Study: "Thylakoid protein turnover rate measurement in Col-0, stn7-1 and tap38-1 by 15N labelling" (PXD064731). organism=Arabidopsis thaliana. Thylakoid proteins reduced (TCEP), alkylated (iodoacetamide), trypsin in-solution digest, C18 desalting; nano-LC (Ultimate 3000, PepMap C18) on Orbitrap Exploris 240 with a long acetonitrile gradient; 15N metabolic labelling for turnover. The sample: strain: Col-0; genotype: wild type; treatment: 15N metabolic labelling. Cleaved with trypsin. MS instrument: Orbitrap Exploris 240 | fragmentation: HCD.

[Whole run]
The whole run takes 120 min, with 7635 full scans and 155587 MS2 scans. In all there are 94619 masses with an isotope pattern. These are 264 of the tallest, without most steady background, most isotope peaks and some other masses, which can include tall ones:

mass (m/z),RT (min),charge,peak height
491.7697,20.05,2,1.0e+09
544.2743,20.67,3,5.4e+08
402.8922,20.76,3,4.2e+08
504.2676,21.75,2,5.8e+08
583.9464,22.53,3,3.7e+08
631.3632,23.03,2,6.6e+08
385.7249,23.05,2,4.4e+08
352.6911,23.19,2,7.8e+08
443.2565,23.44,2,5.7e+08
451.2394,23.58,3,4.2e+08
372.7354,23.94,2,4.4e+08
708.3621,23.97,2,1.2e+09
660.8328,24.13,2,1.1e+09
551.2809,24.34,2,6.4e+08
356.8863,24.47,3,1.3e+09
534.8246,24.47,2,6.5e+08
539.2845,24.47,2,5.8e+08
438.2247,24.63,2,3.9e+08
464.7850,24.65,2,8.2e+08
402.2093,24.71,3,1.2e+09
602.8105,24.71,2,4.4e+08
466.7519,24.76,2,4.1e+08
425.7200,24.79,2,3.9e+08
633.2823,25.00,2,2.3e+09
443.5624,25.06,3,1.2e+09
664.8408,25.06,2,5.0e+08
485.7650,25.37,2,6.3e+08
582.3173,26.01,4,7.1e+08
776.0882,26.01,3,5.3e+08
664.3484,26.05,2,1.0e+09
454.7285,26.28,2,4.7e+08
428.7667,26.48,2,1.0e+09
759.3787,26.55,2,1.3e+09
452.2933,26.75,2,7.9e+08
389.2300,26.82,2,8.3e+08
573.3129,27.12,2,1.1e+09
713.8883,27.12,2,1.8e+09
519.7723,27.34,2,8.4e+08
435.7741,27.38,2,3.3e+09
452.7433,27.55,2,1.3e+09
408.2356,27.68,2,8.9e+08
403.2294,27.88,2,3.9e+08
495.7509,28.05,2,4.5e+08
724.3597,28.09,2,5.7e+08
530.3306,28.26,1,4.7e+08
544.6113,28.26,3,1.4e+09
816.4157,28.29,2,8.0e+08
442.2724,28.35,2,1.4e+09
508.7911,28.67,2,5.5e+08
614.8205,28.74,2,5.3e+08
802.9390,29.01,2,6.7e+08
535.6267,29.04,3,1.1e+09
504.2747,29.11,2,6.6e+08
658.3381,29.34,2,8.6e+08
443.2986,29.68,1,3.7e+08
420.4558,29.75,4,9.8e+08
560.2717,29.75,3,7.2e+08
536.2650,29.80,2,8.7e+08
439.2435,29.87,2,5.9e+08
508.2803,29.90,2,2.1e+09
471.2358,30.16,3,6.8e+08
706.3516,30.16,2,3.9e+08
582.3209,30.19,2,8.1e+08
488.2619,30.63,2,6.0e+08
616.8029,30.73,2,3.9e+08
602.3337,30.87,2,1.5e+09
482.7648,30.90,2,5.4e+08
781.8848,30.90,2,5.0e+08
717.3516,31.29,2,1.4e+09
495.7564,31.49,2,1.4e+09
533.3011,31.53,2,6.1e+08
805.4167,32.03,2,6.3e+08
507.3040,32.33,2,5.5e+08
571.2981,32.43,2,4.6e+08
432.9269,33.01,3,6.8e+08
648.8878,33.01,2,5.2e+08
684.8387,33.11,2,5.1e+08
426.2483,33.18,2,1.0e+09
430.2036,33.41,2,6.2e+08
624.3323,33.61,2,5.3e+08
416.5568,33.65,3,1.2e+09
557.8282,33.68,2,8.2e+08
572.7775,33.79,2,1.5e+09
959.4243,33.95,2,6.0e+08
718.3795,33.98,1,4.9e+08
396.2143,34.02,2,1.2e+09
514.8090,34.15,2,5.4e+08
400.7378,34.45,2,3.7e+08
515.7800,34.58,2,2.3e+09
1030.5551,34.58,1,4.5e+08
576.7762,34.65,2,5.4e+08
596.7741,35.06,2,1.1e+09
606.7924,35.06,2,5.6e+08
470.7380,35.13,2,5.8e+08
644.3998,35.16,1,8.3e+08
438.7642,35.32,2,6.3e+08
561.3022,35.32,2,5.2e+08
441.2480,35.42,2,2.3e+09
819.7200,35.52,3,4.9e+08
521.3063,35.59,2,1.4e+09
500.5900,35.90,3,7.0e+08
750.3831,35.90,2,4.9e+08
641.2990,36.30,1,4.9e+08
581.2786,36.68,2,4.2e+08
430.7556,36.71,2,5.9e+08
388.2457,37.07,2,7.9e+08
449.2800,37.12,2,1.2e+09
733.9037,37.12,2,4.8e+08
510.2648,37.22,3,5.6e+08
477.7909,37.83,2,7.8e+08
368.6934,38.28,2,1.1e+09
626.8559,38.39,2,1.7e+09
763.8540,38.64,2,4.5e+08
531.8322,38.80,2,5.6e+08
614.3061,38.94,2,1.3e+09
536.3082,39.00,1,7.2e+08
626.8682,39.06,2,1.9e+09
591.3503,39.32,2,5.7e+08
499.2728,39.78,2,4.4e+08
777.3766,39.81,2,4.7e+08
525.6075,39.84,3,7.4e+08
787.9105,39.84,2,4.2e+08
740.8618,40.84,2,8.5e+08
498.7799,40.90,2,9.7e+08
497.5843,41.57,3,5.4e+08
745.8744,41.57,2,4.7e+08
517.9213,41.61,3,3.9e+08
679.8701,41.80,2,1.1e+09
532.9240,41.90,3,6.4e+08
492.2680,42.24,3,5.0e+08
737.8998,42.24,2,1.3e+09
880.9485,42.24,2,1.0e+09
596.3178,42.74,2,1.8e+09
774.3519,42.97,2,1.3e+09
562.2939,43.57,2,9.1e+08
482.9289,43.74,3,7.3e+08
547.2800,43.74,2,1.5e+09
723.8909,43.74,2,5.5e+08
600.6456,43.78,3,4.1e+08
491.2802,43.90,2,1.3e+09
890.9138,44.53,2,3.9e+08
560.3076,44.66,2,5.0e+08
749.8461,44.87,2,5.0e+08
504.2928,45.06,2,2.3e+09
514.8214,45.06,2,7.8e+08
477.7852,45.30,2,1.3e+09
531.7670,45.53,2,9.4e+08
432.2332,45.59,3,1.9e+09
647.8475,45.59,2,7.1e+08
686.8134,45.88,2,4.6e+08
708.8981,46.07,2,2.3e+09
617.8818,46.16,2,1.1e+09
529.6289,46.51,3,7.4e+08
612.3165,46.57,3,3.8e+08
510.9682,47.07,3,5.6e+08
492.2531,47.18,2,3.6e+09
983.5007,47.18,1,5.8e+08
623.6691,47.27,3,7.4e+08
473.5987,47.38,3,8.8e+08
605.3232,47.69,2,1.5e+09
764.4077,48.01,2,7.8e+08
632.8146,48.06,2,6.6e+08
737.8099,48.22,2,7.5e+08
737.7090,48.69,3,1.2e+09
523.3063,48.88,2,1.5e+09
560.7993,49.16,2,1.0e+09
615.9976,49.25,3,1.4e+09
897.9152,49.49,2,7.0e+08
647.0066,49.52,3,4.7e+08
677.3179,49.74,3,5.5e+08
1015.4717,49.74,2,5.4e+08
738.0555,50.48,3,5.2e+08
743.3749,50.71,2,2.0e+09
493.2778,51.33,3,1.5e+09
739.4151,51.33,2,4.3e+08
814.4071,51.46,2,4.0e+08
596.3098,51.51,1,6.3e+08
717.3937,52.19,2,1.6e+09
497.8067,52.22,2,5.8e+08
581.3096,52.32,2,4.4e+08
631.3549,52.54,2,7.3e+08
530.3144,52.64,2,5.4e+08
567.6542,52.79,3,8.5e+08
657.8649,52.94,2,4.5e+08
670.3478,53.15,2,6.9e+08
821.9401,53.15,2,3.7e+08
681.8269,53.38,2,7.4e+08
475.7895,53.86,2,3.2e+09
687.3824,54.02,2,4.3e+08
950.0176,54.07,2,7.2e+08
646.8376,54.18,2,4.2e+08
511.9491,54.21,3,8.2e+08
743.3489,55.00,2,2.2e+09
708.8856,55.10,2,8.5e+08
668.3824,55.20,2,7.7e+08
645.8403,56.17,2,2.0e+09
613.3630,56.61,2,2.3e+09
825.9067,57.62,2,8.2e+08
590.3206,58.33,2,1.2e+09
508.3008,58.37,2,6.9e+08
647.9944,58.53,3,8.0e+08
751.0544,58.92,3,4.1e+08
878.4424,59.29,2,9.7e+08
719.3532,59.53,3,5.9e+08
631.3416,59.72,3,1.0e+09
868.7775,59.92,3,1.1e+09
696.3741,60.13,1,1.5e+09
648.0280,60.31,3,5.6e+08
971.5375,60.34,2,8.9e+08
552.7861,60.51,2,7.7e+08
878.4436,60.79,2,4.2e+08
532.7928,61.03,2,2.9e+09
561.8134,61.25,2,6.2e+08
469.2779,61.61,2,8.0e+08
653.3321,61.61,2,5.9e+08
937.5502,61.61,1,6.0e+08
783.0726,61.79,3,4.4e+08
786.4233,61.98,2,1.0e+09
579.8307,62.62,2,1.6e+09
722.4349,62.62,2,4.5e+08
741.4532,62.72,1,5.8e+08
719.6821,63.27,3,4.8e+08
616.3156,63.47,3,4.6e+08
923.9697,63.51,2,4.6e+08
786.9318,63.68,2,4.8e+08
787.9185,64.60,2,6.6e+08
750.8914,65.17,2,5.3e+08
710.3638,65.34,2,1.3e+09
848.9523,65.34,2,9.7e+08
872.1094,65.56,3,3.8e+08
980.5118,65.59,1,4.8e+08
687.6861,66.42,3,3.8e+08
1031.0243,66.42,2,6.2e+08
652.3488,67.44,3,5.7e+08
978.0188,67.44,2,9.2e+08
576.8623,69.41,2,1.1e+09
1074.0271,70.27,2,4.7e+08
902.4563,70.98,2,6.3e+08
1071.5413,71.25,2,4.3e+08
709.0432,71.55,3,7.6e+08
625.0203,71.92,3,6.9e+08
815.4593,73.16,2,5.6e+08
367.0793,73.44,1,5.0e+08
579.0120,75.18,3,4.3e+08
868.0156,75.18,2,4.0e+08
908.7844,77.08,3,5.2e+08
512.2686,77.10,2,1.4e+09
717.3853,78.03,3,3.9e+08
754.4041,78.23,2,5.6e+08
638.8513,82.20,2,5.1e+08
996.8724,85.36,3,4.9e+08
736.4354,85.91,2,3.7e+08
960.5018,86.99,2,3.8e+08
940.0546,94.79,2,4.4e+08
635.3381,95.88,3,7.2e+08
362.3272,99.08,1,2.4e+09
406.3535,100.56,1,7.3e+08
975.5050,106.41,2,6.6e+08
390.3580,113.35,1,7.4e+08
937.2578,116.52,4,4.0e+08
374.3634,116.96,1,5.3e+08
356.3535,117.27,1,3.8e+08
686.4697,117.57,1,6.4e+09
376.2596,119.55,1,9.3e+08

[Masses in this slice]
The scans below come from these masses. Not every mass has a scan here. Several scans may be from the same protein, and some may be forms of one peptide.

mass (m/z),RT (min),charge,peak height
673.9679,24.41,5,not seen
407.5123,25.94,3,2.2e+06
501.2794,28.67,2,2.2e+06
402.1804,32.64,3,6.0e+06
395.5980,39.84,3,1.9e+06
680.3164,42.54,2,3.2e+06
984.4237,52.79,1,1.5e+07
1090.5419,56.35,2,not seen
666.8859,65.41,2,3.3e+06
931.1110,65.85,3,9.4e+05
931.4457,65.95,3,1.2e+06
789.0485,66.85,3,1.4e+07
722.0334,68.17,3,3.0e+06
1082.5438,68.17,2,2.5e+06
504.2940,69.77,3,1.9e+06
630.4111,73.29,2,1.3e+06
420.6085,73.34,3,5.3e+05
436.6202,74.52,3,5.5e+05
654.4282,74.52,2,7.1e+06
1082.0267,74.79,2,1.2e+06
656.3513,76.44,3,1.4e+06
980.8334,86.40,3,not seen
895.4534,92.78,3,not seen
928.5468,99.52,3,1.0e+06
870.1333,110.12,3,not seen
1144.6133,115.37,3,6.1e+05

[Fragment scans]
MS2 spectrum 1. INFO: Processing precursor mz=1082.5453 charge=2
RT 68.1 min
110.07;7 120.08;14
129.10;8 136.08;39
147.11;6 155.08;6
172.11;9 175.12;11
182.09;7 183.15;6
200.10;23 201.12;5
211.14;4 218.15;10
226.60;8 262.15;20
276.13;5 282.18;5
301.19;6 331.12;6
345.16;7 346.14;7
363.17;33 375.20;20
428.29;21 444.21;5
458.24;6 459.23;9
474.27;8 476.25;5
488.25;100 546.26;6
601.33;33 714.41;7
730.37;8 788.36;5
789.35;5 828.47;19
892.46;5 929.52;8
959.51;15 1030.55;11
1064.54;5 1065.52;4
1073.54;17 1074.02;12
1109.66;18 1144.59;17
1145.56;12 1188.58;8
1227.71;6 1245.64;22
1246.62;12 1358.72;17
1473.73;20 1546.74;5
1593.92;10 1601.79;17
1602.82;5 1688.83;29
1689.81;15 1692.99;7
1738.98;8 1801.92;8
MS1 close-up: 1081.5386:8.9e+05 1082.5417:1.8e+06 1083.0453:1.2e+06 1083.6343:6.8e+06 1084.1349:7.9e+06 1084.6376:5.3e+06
Ion assignments: 175.12: y1 +R | 262.15: y2 +S | 488.25: y4 +PE | 601.33: y5 +L | 714.41: y6 +I | 828.47: y7 +N | 959.51: y8 +M | 1030.55: y9 +A | 1144.59: y10 +N | 1245.64: y11 +T | 1358.72: y12 +L | 1473.73: y13 +D | 1601.79: y14 +Q | 1688.83: y15 +S | 1801.92: y16 +L | 200.10: b2 +QA | 363.17: b3 +Y | 476.25: b4 +L | 892.46: y16-H2O++ | 182.09: b2-H2O | 345.16: b3-H2O | 346.14: b3-NH3 | 458.24: b4-H2O | 459.23: b4-NH3 | 546.26: b5-NH3 | 788.36: b7-H2O | 789.35: b7-NH3 | 1188.58: b11-NH3 | 1546.74: b14-NH3 | 172.11: a2 | 1073.54: parent-H2O++ | 1074.02: parent-NH3++ | 183.15: int LP-CO | 201.12: int LS | 211.14: int LP | 331.12: int SQD | 444.21: int LSQD | 136.08: imm Y
Peptide call: QAYLSQDLTNAMNILPESR
ID confidence: almost certain

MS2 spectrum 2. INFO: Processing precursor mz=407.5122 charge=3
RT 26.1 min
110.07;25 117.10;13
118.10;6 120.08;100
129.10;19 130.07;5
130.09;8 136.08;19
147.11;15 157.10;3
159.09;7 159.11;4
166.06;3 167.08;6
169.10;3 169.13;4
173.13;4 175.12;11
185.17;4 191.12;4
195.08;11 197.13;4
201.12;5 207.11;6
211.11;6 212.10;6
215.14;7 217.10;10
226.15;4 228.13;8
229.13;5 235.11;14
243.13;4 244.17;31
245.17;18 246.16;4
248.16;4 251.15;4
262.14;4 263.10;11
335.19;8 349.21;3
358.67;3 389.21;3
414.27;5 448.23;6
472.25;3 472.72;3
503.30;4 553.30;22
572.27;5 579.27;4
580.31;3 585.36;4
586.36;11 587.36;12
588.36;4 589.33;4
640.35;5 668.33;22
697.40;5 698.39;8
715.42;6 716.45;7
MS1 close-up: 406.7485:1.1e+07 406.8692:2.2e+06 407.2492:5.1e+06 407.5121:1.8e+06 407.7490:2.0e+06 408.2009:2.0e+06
Ion assignments: 175.12: y1 +R | 448.23: y3 +SW | 579.27: y4 +M | 358.67: y5++ +H | 472.72: y7++ +LD | 110.07: imm H | 159.09: imm W
Peptide call: EM[Oxidation]LDHMSWR
ID confidence: highly likely

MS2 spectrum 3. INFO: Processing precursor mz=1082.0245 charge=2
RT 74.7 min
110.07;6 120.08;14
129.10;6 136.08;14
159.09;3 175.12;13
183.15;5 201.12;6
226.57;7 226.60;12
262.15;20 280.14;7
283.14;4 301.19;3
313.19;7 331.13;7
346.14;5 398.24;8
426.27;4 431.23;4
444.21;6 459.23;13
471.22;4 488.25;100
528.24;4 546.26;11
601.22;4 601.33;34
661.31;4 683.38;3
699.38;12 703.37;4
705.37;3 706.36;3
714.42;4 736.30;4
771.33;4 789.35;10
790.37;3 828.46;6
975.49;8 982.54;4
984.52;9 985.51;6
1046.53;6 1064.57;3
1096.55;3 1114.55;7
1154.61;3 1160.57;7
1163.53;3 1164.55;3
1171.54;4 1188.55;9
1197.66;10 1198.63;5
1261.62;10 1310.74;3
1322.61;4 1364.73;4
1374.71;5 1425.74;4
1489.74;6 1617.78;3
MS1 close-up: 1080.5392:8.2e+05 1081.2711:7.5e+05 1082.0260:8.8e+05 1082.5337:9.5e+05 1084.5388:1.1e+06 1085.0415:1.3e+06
Relative to scan 1, this peptide measures about 1.04 Da lighter. Shared peaks include that scan's y1, y2, y4, y5, y6 and y7.
Ion assignments: 175.12: y1 +R | 262.15: y2 +S | 488.25: y4 +PE | 601.33: y5 +L | 714.42: y6 +I | 828.46: y7 +N | 975.49: y8 +M[Oxidation] | 1046.53: y9 +A | 1160.57: y10 +N | 1261.62: y11 +T | 1374.71: y12 +L | 1489.74: y13 +D | 346.14: b3 +[Gln->pyro-Glu]-QAY | 459.23: b4 +L | 546.26: b5 +S | 789.35: b7 +QD | 1188.55: b11 | 471.22: y4-NH3 | 982.54: y9-CH4SO | 1425.74: y13-CH4SO | 528.24: b5-H2O | 771.33: b7-H2O | 1171.54: b11-NH3 | 431.23: a4 | 201.12: int LS | 331.13: int SQD | 136.08: imm Y
Peptide call: [Gln->pyro-Glu]-QAYLSQDLTNAM[Oxidation]NILPESR
ID confidence: almost certain

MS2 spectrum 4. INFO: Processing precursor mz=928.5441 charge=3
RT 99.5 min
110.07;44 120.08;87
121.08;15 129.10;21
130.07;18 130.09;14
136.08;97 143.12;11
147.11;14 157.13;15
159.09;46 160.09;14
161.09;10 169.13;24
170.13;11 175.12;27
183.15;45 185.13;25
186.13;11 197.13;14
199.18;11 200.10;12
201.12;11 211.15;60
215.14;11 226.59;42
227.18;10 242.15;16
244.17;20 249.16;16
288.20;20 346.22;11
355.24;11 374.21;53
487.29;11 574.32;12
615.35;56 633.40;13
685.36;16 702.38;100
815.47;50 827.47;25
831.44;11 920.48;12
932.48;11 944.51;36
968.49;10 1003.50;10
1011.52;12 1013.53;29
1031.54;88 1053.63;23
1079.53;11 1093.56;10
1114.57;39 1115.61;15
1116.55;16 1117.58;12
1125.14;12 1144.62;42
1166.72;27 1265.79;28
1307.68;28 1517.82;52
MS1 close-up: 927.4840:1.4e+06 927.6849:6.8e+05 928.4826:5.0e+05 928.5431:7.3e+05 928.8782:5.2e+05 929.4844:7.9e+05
Ion assignments: 175.12: y1 +R | 288.20: y2 +I | 615.35: y5 +PTE | 702.38: y6 +S | 815.47: y7 +I | 944.51: y8 +E | 1031.54: y9 +S | 1144.62: y10 +I | 1307.68: y11 +Y | 1517.82: y13 +PL | 227.18: b2 +LL | 355.24: b4 +AG | 1053.63: b12 | 1166.72: b13 +I | 1265.79: b14 +V | 685.36: y6-NH3 | 1013.53: y9-H2O | 199.18: a2 | 157.13: int LA-CO | 169.13: int VP-CO | 183.15: int PL-CO | 185.13: int LA | 197.13: int VP | 201.12: int IS | 211.15: int PL | 242.15: int LAG | 374.21: int PLY | 487.29: int PLYI | 574.32: int PLYIS | 136.08: imm Y
Peptide call: LLAGIGIGISSAIVPLYISEISPTEIR via the M+1 peak
ID confidence: almost certain

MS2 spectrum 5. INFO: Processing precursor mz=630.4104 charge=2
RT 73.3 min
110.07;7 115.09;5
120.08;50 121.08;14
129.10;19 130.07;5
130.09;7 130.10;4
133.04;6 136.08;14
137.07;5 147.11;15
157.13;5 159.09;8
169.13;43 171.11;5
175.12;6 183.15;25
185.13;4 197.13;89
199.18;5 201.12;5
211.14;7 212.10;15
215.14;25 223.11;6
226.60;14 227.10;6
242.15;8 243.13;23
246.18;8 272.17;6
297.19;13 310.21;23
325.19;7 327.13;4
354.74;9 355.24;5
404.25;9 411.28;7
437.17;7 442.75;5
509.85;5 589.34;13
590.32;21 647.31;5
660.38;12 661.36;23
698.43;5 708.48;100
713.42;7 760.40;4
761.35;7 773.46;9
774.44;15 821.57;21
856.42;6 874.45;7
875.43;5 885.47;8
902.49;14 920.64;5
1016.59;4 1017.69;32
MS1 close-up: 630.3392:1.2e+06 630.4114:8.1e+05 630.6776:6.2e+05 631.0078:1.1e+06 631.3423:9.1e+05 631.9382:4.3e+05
Ion assignments: 175.12: y1 +R | 272.17: y2 +P | 708.48: y6 | 354.74: y6++ | 821.57: y7 +I | 411.28: y7++ | 920.64: y8 +V | 1017.69: y9 +P | 243.13: b2 +IE | 215.14: a2 | 310.21: int PVI
Peptide call: IEPVIPLLIPR
ID confidence: almost certain

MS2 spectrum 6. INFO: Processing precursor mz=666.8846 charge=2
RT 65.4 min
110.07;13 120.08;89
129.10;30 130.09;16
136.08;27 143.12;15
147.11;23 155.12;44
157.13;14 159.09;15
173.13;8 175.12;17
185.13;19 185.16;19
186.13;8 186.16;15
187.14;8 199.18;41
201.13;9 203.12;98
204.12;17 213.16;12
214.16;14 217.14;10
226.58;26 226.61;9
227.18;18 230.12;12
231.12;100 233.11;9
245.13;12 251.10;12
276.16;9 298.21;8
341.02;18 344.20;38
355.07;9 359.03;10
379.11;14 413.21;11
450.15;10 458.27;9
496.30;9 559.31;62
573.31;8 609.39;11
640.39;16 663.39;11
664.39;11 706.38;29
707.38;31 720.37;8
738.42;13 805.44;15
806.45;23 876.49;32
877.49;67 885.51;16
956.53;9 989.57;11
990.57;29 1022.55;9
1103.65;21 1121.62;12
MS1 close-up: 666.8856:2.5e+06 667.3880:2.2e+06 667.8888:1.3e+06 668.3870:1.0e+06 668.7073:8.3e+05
Ion assignments: 147.11: y1 +K | 276.16: y2 +E | 559.31: y5 +PSV | 706.38: y6 +F | 805.44: y7 +V | 876.49: y8 +A | 989.57: y9 +I | 231.12: b2 +VM | 344.20: b3 +L | 129.10: y1-H2O | 130.09: y1-NH3 | 609.39: b6-H2O | 203.12: a2 | 298.21: int LIA | 413.21: int PSVE | 120.08: imm F
Peptide call: VMLIAVFPSVEK
ID confidence: almost certain

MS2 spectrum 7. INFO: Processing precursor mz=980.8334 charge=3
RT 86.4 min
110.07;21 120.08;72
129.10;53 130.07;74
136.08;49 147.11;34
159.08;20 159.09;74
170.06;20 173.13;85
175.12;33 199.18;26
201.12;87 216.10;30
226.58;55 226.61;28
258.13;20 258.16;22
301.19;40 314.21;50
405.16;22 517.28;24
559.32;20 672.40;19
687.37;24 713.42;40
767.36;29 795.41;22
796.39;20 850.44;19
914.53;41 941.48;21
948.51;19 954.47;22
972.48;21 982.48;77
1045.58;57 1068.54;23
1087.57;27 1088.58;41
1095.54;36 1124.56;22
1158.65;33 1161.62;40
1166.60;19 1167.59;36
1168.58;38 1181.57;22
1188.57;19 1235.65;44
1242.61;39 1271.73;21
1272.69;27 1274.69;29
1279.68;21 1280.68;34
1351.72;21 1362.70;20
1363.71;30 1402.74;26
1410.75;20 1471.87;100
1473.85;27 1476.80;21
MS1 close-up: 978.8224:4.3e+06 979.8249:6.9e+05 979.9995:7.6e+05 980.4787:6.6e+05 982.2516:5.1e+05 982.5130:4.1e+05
Ion assignments: 147.11: y1 +K | 767.36: y7 | 1095.54: y11 | 1242.61: y12 +F | 159.08: b2 +SA | 216.10: b3 +G | 129.10: y1-H2O | 120.08: imm F
Peptide call: SAGIQSDVAASALVGASNVFGTAVASSLM[Oxidation]DK
ID confidence: about even

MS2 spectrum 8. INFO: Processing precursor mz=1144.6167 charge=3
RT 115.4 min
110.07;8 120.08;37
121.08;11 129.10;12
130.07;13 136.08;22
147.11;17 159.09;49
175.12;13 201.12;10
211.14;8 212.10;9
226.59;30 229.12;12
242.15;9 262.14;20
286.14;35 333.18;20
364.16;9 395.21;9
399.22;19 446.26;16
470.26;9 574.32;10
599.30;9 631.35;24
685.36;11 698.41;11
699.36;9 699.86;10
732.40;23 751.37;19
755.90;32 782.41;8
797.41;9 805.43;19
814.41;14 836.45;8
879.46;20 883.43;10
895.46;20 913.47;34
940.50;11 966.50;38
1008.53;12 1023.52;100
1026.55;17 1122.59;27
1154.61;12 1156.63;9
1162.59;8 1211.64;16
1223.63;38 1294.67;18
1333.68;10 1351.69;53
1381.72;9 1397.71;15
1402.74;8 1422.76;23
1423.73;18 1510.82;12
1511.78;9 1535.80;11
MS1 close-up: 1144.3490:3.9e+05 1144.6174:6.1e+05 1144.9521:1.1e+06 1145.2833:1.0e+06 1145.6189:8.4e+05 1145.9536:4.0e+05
Ion assignments: 147.11: y1 +K | 262.14: y2 +D | 333.18: y3 +A | 446.26: y4 +L | 574.32: y6 +GA | 631.35: y7 +G | 732.40: y8 +T | 879.46: y9 +F | 966.50: y10 +S | 1023.52: y11 +G | 1122.59: y12 +V | 1223.63: y13 +T | 1294.67: y14 +A | 1351.69: y15 +G | 1535.80: y17 +LA | 229.12: b2 +DL | 286.14: b3 +G | 399.22: b4 +I | 470.26: b5 +A | 599.30: b6 +E | 814.41: b8 +NT | 913.47: b9 +V | 1026.55: b10 +L | 1154.61: b11 +Q | 1211.64: b12 +G | 1397.71: b13 +W | 1510.82: b14 +I | 129.10: y1-H2O | 1333.68: y15-H2O | 895.46: b9-H2O | 1008.53: b10-H2O | 201.12: a2 | 242.15: int LQ | 120.08: imm F | 159.09: imm W
Peptide call: DLGIAENTVLQGWIVSSLLAGATVGSFTGGALADK
ID confidence: almost certain

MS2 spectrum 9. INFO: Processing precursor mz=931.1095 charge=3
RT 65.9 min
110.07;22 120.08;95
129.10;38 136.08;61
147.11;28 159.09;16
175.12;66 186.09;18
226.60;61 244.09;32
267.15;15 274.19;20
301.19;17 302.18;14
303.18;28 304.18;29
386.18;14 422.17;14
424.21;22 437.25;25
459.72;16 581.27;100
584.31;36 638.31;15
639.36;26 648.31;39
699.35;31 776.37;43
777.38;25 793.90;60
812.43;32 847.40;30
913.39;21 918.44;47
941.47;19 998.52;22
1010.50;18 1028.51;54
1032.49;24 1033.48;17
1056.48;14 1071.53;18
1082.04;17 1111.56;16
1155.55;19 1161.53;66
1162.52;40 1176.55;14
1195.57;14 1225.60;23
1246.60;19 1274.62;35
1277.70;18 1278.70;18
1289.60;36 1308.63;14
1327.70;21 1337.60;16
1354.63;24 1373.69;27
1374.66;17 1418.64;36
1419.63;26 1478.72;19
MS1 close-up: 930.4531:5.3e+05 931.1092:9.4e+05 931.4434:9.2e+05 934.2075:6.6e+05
Ion assignments: 175.12: y1 +R | 274.19: y2 +V | 437.25: y3 +Y | 584.31: y4 +F | 699.35: y5 +D | 812.43: y6 +L | 941.47: y7 +E | 1028.51: y8 +S | 1289.60: y10 +NM[Oxidation] | 1418.64: y11 +E | 386.18: b3 +RND | 648.31: b5 +YV | 776.37: b6 +Q | 847.40: b7 +A | 424.21: b7++ | 918.44: b8 +A | 459.72: b8++ | 1032.49: b9 +N | 1161.53: b10 +E | 581.27: b10++ | 1274.62: b11 +L | 1373.69: b12 +V | 1010.50: y8-H2O | 1225.60: y10-CH4SO | 1354.63: y11-CH4SO | 186.09: int AN | 244.09: int NE | 120.08: imm F | 136.08: imm Y
Peptide call: RNDYVQAANELVENM[Oxidation]SELDFYVR
ID confidence: almost certain

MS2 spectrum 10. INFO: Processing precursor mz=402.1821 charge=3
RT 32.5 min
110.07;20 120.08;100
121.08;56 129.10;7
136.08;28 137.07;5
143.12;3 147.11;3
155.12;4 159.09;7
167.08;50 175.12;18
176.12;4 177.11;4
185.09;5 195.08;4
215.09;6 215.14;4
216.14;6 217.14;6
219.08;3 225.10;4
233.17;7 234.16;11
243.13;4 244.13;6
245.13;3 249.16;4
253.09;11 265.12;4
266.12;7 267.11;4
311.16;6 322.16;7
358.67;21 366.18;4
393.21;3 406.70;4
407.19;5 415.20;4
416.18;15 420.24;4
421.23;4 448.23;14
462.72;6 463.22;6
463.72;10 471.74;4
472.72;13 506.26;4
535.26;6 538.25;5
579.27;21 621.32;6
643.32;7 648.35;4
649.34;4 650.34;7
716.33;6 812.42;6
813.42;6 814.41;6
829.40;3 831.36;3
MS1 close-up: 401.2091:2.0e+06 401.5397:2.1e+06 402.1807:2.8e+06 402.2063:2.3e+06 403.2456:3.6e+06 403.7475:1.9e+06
Relative to scan 2, the neutral mass is about 15.99 Da lighter. The peaks in common include that scan's y1, y3, y4, y5++ and y7++.
Ion assignments: 175.12: y1 +R | 448.23: y3 +SW | 579.27: y4 +M | 716.33: y5 +H | 358.67: y5++ | 831.36: y6 +D | 416.18: y6++ | 472.72: y7++ +L | 538.25: y8++ +M | 463.72: y7-H2O++ | 366.18: int LDH | 110.07: imm H | 159.09: imm W
Peptide call: EMLDHMSWR
ID confidence: almost certain

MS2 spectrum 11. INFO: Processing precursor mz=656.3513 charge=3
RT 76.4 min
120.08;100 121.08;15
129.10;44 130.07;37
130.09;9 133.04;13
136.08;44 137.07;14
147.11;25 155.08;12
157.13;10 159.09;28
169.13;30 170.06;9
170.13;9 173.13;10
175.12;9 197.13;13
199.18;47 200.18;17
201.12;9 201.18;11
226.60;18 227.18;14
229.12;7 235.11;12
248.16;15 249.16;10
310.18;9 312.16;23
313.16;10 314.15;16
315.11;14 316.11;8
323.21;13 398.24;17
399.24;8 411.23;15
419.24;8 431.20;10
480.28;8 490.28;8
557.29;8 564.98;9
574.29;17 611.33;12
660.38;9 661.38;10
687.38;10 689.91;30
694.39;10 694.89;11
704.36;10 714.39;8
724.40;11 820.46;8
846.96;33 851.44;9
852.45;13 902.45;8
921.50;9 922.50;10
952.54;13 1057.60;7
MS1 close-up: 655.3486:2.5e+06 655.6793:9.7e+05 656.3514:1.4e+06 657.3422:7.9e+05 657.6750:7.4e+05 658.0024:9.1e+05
Ion assignments: 147.11: y1 +K | 310.18: y2 +Y | 480.28: y4 +GI | 611.33: y5 +M | 724.40: y6 +L | 419.24: y7++ +L | 952.54: y8 +D | 129.10: y1-H2O | 130.09: y1-NH3 | 820.46: y7-NH3 | 902.45: b16-NH3++ | 200.18: a2 | 136.08: imm Y
Peptide call: VKPETESMIDLLMGIYK
ID confidence: highly likely

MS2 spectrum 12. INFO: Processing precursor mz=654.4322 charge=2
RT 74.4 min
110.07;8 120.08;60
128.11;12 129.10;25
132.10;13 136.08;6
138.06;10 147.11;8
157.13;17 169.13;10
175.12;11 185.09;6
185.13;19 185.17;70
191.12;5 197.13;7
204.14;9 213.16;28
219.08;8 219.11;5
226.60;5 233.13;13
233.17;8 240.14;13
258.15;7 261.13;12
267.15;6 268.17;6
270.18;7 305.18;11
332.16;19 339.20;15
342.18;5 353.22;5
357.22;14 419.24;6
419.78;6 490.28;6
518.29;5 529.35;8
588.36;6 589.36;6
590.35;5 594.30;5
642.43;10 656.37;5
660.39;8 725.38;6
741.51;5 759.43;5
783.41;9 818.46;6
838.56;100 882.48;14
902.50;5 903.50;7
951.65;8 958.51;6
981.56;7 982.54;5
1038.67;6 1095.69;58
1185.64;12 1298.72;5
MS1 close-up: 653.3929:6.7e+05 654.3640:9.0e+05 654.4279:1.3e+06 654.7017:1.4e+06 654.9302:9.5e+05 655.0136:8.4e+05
Ion assignments: 175.12: y1 +R | 529.35: y5 | 642.43: y6 +I | 741.51: y7 +V | 838.56: y8 +P | 419.78: y8++ | 951.65: y9 +L | 1038.67: y10 +S | 1095.69: y11 +G | 213.16: b2 +VI | 270.18: b3 +G | 357.22: b4 +S | 339.20: b4-H2O | 185.17: a2 | 169.13: int PV-CO | 197.13: int PV | 240.14: int IGS-H2O | 258.15: int IGS
Peptide call: VIGSLPVIGLLAR
ID confidence: almost certain
Another precursor seems to contribute: LAM[Oxidation]LAFLGFVVQHNVTGK, charge 3, m/z 654.36; its peaks: 147.11: y1 | 185.13: b2 | 204.14: y2 | 305.18: y3 | 518.29: y5 | 783.41: y7 | 882.48: y8 | 981.56: y9 | 1185.64: y11 | 1298.72: y12

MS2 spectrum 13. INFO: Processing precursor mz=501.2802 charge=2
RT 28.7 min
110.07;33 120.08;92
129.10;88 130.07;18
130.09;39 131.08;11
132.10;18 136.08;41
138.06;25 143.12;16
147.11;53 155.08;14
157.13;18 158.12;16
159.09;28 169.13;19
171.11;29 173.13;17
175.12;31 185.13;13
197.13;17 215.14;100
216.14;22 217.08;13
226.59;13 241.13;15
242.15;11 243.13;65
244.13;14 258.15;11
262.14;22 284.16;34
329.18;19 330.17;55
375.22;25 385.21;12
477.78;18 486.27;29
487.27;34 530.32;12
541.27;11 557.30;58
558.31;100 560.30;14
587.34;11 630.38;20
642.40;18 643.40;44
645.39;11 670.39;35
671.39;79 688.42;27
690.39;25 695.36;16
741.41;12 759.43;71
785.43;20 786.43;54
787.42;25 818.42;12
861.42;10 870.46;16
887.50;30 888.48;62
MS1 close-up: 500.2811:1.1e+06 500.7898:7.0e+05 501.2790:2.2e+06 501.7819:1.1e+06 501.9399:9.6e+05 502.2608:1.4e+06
Ion assignments: 147.11: y1 +K | 262.14: y2 +D | 375.22: y3 +L | 630.38: y6 +AAI | 759.43: y7 +E | 888.48: y8 +E | 243.13: b2 +IE | 129.10: y1-H2O | 130.09: y1-NH3 | 870.46: y8-H2O | 215.14: a2 | 385.21: int EAAI | 216.14: a2 isotope
Peptide call: IEEAAILDK
ID confidence: almost certain

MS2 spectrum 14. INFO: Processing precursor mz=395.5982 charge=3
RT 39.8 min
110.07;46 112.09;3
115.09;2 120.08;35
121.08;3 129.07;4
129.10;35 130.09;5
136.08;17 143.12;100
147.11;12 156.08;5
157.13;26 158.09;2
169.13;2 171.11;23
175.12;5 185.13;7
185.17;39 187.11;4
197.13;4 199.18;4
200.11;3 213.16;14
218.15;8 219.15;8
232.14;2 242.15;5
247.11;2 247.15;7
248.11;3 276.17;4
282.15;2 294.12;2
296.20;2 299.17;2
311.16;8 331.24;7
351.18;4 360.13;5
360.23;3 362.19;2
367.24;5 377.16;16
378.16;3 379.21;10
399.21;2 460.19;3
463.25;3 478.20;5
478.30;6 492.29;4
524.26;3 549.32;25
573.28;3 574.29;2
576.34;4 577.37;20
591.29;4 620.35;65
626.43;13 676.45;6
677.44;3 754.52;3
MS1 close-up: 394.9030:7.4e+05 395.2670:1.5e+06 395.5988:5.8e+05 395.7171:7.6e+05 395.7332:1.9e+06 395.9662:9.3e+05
Ion assignments: 147.11: y1 +K | 331.24: y3 +AI | 626.43: y6 +PVV | 754.52: y7 +K | 185.13: b2 +AL | 129.10: y1-H2O | 130.09: y1-NH3 | 157.13: a2 | 120.08: imm F
Peptide call: ALVFKPVVAIK
ID confidence: almost certain
Another precursor seems to contribute: GIAGLFGR, charge 2, m/z 395.73; its peaks: 171.11: b2 | 175.12: y1 | 232.14: y2 | 242.15: b3 | 299.17: b4 | 379.21: y3 | 492.29: y4 | 549.32: y5 | 620.35: y6

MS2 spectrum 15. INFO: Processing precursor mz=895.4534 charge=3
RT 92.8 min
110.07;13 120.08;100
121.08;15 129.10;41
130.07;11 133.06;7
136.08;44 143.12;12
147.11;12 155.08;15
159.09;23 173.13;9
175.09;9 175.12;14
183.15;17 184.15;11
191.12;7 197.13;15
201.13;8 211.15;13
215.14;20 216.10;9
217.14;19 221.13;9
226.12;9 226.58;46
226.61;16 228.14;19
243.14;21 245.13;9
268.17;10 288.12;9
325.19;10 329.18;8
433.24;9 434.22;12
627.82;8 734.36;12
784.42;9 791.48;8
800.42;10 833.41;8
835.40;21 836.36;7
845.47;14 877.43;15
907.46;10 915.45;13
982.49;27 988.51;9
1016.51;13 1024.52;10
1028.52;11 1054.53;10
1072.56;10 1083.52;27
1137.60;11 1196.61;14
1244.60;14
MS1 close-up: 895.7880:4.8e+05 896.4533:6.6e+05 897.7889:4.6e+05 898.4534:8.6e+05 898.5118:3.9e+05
Ion assignments: 175.12: y1 +R | 434.22: y3 +VC[Carbamidomethyl] | 734.36: y6 +NSV | 835.40: y7 +T | 982.49: y8 +F | 1083.52: y9 +T | 1196.61: y10 +L | 800.42: b8 | 915.45: b9 +D | 1028.52: b10 +I | 1244.60: b12 +SE | 120.08: imm F
Peptide call: AADKSEVVDISELMLTFTNSVVC[Carbamidomethyl]R
ID confidence: highly likely

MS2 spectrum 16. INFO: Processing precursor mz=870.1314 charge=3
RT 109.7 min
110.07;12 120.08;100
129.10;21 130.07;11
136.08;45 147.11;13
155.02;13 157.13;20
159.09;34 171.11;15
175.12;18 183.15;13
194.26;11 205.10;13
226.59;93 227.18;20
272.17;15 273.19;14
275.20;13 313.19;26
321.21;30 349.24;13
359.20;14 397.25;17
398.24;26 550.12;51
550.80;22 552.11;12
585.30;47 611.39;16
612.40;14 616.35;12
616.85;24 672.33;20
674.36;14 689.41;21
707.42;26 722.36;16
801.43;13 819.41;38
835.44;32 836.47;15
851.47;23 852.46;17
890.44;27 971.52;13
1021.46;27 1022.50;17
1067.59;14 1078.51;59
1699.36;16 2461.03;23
Ion assignments: 175.12: y1 +R | 272.17: y2 +P | 359.20: y3 +S | 585.30: y5 +PE | 672.33: y6 +S | 819.41: y7 +F | 890.44: y8 +A | 1021.46: y9 +M | 1078.51: y10 +G | 722.36: b7 | 835.44: b8 +I | 397.25: int VIPS | 120.08: imm F
Peptide call: TM[Oxidation]FGVAVIPSVLLAIGMAFSPESPR via the M+2 peak
ID confidence: highly likely

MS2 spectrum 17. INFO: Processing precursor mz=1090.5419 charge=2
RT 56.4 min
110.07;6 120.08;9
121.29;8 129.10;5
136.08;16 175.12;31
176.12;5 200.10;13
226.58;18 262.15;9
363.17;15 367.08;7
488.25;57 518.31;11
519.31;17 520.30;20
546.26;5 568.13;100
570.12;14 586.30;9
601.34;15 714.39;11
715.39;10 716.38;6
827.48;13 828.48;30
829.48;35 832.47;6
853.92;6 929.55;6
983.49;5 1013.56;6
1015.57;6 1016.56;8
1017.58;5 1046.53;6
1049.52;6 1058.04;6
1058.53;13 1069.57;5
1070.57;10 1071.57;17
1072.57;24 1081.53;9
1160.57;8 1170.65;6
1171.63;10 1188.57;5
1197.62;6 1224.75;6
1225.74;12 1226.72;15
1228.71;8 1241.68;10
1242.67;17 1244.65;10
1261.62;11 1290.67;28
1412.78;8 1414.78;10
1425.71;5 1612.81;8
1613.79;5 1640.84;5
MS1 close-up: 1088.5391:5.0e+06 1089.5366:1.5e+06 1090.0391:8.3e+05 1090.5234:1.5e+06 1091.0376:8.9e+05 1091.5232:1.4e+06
Against scan 1, the neutral mass is about 15.99 Da heavier. The peaks in common include that scan's b2, b3, y1, y2, y4 and y5. Moved by the same mass: that scan's y9 to 1046.53, y10 to 1160.57, y11 to 1261.62.
Ion assignments: 175.12: y1 +R | 262.15: y2 +S | 488.25: y4 +PE | 601.34: y5 +L | 1046.53: y9 | 1160.57: y10 +N | 1261.62: y11 +T | 200.10: b2 +QA | 363.17: b3 +Y | 1197.62: y11-CH4SO | 546.26: b5-NH3 | 1188.57: b11-NH3 | 1081.53: parent-H2O++ | 136.08: imm Y
Peptide call: QAYLSQDLTNAM[Oxidation]NILPESR
ID confidence: almost certain

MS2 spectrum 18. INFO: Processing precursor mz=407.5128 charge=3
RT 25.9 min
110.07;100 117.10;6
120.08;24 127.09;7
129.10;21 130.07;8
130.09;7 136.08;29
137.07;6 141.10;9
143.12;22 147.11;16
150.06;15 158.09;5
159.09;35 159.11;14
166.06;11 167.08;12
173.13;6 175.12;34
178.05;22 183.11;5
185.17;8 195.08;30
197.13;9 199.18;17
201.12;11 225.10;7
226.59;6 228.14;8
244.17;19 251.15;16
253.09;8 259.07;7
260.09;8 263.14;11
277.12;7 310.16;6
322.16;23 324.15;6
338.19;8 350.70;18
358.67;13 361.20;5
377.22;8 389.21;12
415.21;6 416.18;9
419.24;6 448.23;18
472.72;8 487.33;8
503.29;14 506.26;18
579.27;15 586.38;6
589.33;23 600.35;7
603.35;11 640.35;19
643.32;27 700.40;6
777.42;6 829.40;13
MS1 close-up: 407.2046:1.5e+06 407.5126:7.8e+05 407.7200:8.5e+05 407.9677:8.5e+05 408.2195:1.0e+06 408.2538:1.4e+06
Same precursor as scan 2 and at about the same time. Recurring here: that scan's y1, y3, y4, y5++ and y7++.
Ion assignments: 175.12: y1 +R | 361.20: y2 +W | 448.23: y3 +S | 579.27: y4 +M | 358.67: y5++ +H | 416.18: y6++ +D | 472.72: y7++ +L | 158.09: y1-NH3 | 259.07: b2-H2O | 110.07: imm H | 159.09: imm W
Peptide call: EM[Oxidation]LDHMSWR
ID confidence: almost certain
Another precursor seems to contribute: IHSVLDWHHTNLR, charge 4, m/z 407.72; its peaks: 251.15: b2 | 338.19: b3 | 503.29: y4 | 640.35: y5 | 777.42: y6

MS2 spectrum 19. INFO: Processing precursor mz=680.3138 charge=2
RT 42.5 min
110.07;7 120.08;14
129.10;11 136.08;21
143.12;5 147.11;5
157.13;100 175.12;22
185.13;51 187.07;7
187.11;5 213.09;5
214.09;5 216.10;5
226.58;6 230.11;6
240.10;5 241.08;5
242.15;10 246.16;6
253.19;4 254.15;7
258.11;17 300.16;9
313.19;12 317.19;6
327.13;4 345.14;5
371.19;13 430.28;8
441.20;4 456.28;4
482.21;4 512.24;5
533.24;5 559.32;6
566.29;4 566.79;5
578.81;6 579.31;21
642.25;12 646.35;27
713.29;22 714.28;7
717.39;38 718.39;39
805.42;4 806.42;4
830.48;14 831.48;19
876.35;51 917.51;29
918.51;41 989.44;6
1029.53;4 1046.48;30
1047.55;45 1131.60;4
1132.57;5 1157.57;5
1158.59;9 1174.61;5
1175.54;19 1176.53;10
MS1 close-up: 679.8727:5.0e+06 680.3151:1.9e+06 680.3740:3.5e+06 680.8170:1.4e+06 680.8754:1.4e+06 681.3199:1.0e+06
Ion assignments: 175.12: y1 +R | 482.21: y3 +C[Carbamidomethyl]F | 642.25: y4 +C[Carbamidomethyl] | 713.29: y5 +A | 876.35: y6 +Y | 989.44: y7 +I | 185.13: b2 +AL | 371.19: b4 +EG | 157.13: a2 | 300.16: int LEG | 120.08: imm F | 136.08: imm Y
Peptide call: ALEGIYAC[Carbamidomethyl]C[Carbamidomethyl]FR
ID confidence: almost certain
Another precursor seems to contribute: ALQESLASELAAR, charge 2, m/z 679.87; its peaks: 246.16: y2 | 313.19: b3 | 317.19: y3 | 430.28: y4 | 559.32: y5 | 646.35: y6 | 717.39: y7 | 830.48: y8 | 917.51: y9 | 1174.61: y11

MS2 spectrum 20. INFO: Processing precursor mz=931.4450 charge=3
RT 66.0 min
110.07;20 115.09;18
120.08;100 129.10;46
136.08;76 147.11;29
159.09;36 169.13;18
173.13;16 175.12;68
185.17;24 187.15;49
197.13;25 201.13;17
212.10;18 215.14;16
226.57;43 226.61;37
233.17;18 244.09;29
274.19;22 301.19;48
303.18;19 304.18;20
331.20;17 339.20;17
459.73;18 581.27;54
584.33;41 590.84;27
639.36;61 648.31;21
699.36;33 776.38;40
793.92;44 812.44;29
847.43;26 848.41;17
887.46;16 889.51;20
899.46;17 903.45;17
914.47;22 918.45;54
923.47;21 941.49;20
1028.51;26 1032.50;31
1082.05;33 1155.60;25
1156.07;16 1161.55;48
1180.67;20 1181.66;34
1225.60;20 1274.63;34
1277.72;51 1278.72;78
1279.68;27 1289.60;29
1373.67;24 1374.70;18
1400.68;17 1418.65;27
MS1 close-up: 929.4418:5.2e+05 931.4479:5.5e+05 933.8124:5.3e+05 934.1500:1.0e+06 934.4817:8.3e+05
Ion assignments: 175.12: y1 +R | 274.19: y2 +V | 584.33: y4 +FY | 699.36: y5 +D | 812.44: y6 +L | 941.49: y7 +E | 1028.51: y8 +S | 1289.60: y10 +NM[Oxidation] | 1418.65: y11 +E | 648.31: b5 | 776.38: b6 +Q | 847.43: b7 +A | 918.45: b8 +A | 459.73: b8++ | 1032.50: b9 +N | 1161.55: b10 +E | 581.27: b10++ | 1274.63: b11 +L | 1373.67: b12 +V | 923.47: y7-H2O | 1225.60: y10-CH4SO | 244.09: int NE | 120.08: imm F | 136.08: imm Y
Peptide call: RNDYVQAANELVENM[Oxidation]SELDFYVR via the M+1 peak
ID confidence: almost certain

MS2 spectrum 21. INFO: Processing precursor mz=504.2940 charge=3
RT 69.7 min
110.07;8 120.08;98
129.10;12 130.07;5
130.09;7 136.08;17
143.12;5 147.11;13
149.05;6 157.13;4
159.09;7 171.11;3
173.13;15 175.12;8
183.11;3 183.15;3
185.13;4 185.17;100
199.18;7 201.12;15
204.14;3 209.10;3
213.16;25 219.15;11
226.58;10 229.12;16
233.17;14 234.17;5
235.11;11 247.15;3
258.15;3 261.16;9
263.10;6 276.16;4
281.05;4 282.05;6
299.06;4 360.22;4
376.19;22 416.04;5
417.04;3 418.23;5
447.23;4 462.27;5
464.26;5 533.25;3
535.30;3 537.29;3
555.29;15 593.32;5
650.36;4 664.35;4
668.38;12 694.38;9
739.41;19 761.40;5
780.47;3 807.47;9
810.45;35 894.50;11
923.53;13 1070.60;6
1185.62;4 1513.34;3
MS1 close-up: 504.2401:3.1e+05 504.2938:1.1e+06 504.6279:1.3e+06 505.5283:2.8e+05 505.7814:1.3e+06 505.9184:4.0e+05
Ion assignments: 147.11: y1 +K | 276.16: y2 +E | 418.23: y4 +AA | 555.29: y5 +H | 668.38: y6 +I | 739.41: y7 +A | 810.45: y8 +A | 923.53: y9 +L | 462.27: y9++ | 1070.60: y10 +F | 1185.62: y11 +D | 593.32: y11++ | 213.16: b2 +LV | 129.10: y1-H2O | 130.09: y1-NH3 | 258.15: y2-H2O | 650.36: y6-H2O | 185.17: a2 | 201.12: int LD-CO | 209.10: int HA | 229.12: int LD | 233.17: int FL-CO | 235.11: int DF-CO | 261.16: int FL | 263.10: int DF | 376.19: int LDF | 447.23: int DFLA | 110.07: imm H | 120.08: imm F
Peptide call: LVLDFLAAIHAAEK
ID confidence: almost certain

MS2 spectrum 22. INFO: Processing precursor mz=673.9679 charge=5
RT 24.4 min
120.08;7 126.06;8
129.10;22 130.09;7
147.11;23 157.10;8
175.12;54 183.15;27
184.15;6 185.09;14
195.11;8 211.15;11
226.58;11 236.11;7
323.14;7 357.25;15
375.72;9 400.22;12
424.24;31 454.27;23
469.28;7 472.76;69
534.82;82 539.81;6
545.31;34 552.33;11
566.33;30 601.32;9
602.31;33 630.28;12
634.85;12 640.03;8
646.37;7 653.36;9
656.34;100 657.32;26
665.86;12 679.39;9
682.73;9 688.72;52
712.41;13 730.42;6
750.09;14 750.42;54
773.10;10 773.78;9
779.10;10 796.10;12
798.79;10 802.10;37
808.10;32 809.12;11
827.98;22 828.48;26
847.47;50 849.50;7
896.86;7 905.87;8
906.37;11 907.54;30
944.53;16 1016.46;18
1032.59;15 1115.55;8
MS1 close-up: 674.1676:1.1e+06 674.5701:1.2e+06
Ion assignments: 147.11: y1 +K | 469.28: y4 +PPQ | 566.33: y5 +P | 653.36: y6 +S | 750.42: y7 +P | 375.72: y7++ | 847.47: y8 +P | 424.24: y8++ | 944.53: y9 +P | 472.76: y9++ | 665.86: b12++ | 827.98: b15++ +KPV | 552.33: b15+++ | 1032.59: b19++ | 688.72: b19+++ | 750.09: b21+++ +PS | 779.10: b22+++ +S | 808.10: b23+++ +S | 129.10: y1-H2O | 130.09: y1-NH3 | 828.48: b15++ isotope
Peptide call: RPSAPPTLREPQKPVPPSQPSSSPPPSPPPQK
ID confidence: highly likely

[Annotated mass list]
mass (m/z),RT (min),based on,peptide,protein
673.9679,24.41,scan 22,RPSAPPTLREPQKPVPPSQPSSSPPPSPPPQK,OHP2
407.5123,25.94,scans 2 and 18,EM[Oxidation]LDHMSWR,PNSL2
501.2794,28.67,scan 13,IEEAAILDK,MIC60 (or a close relative)
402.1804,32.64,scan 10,EMLDHMSWR,PNSL2
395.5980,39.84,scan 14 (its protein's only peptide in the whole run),ALVFKPVVAIK,Embryo defective 2759 (A0A654GDN5) (rests on one peptide)
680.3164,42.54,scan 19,ALEGIYAC[Carbamidomethyl]C[Carbamidomethyl]FR,PSA3
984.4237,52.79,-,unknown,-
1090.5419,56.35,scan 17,QAYLSQDLTNAM[Oxidation]NILPESR,PNSL2
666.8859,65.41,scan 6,VMLIAVFPSVEK,PSA3
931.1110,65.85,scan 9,RNDYVQAANELVENM[Oxidation]SELDFYVR,PNSL2
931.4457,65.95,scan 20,RNDYVQAANELVENM[Oxidation]SELDFYVR via the M+1 peak,PNSL2
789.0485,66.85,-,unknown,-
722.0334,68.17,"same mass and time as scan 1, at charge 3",QAYLSQDLTNAMNILPESR,PNSL2
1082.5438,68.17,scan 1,QAYLSQDLTNAMNILPESR,PNSL2
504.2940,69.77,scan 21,LVLDFLAAIHAAEK,MIC60
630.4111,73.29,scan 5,IEPVIPLLIPR,CYP83A1
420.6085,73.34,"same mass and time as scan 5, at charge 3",IEPVIPLLIPR,CYP83A1
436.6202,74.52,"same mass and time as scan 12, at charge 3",VIGSLPVIGLLAR,PSA3
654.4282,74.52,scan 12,VIGSLPVIGLLAR,PSA3
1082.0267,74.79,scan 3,[Gln->pyro-Glu]-QAYLSQDLTNAM[Oxidation]NILPESR,PNSL2
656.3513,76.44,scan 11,VKPETESMIDLLMGIYK,CYP83A1
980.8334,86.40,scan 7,SAGIQSDVAASALVGASNVFGTAVASSLM[Oxidation]DK (uncertain),"At5g16150, if the peptide is right"
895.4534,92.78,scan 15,AADKSEVVDISELMLTFTNSVVC[Carbamidomethyl]R,CYP83A1
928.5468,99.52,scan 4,LLAGIGIGISSAIVPLYISEISPTEIR via the M+1 peak,At5g16150
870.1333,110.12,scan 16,TM[Oxidation]FGVAVIPSVLLAIGMAFSPESPR via the M+2 peak,At5g16150
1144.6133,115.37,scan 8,DLGIAENTVLQGWIVSSLLAGATVGSFTGGALADK,At5g16150

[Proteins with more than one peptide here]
- Scans 1, 2, 3, 9, 10, 17, 18 and 20: 3 peptides of Photosynthetic NDH subunit of lumenal location 2, chloroplastic (PNSL2, Q9XI73). These scans cover residues 105-113 and 123-164 of its 190 residues.
- Scans 4, 8 and 16: 3 peptides of Plastidic glucose transporter 4 (At5g16150, Q56ZZ7). These scans cover residues 136-170, 205-231 and 265-289 of its 546 residues. Scan 7 may belong here too.
- Scans 5, 11 and 15: 3 peptides of Cytochrome P450 83A1 (CYP83A1, P48421). These scans cover residues 161-184, 261-277 and 363-373 of its 502 residues.
- Scans 6, 12 and 19: 3 peptides of Photosystem I assembly factor PSA3, chloroplastic (PSA3, Q9M3C6). These scans cover residues 61-73, 192-202 and 216-227 of its 277 residues.
- Scans 13 and 21: 2 peptides of MICOS complex subunit MIC60, mitochondrial (MIC60, Q9ASV5). These scans cover residues 325-338 and 374-382 of its 650 residues. 1 of the peptides could also come from a close relative.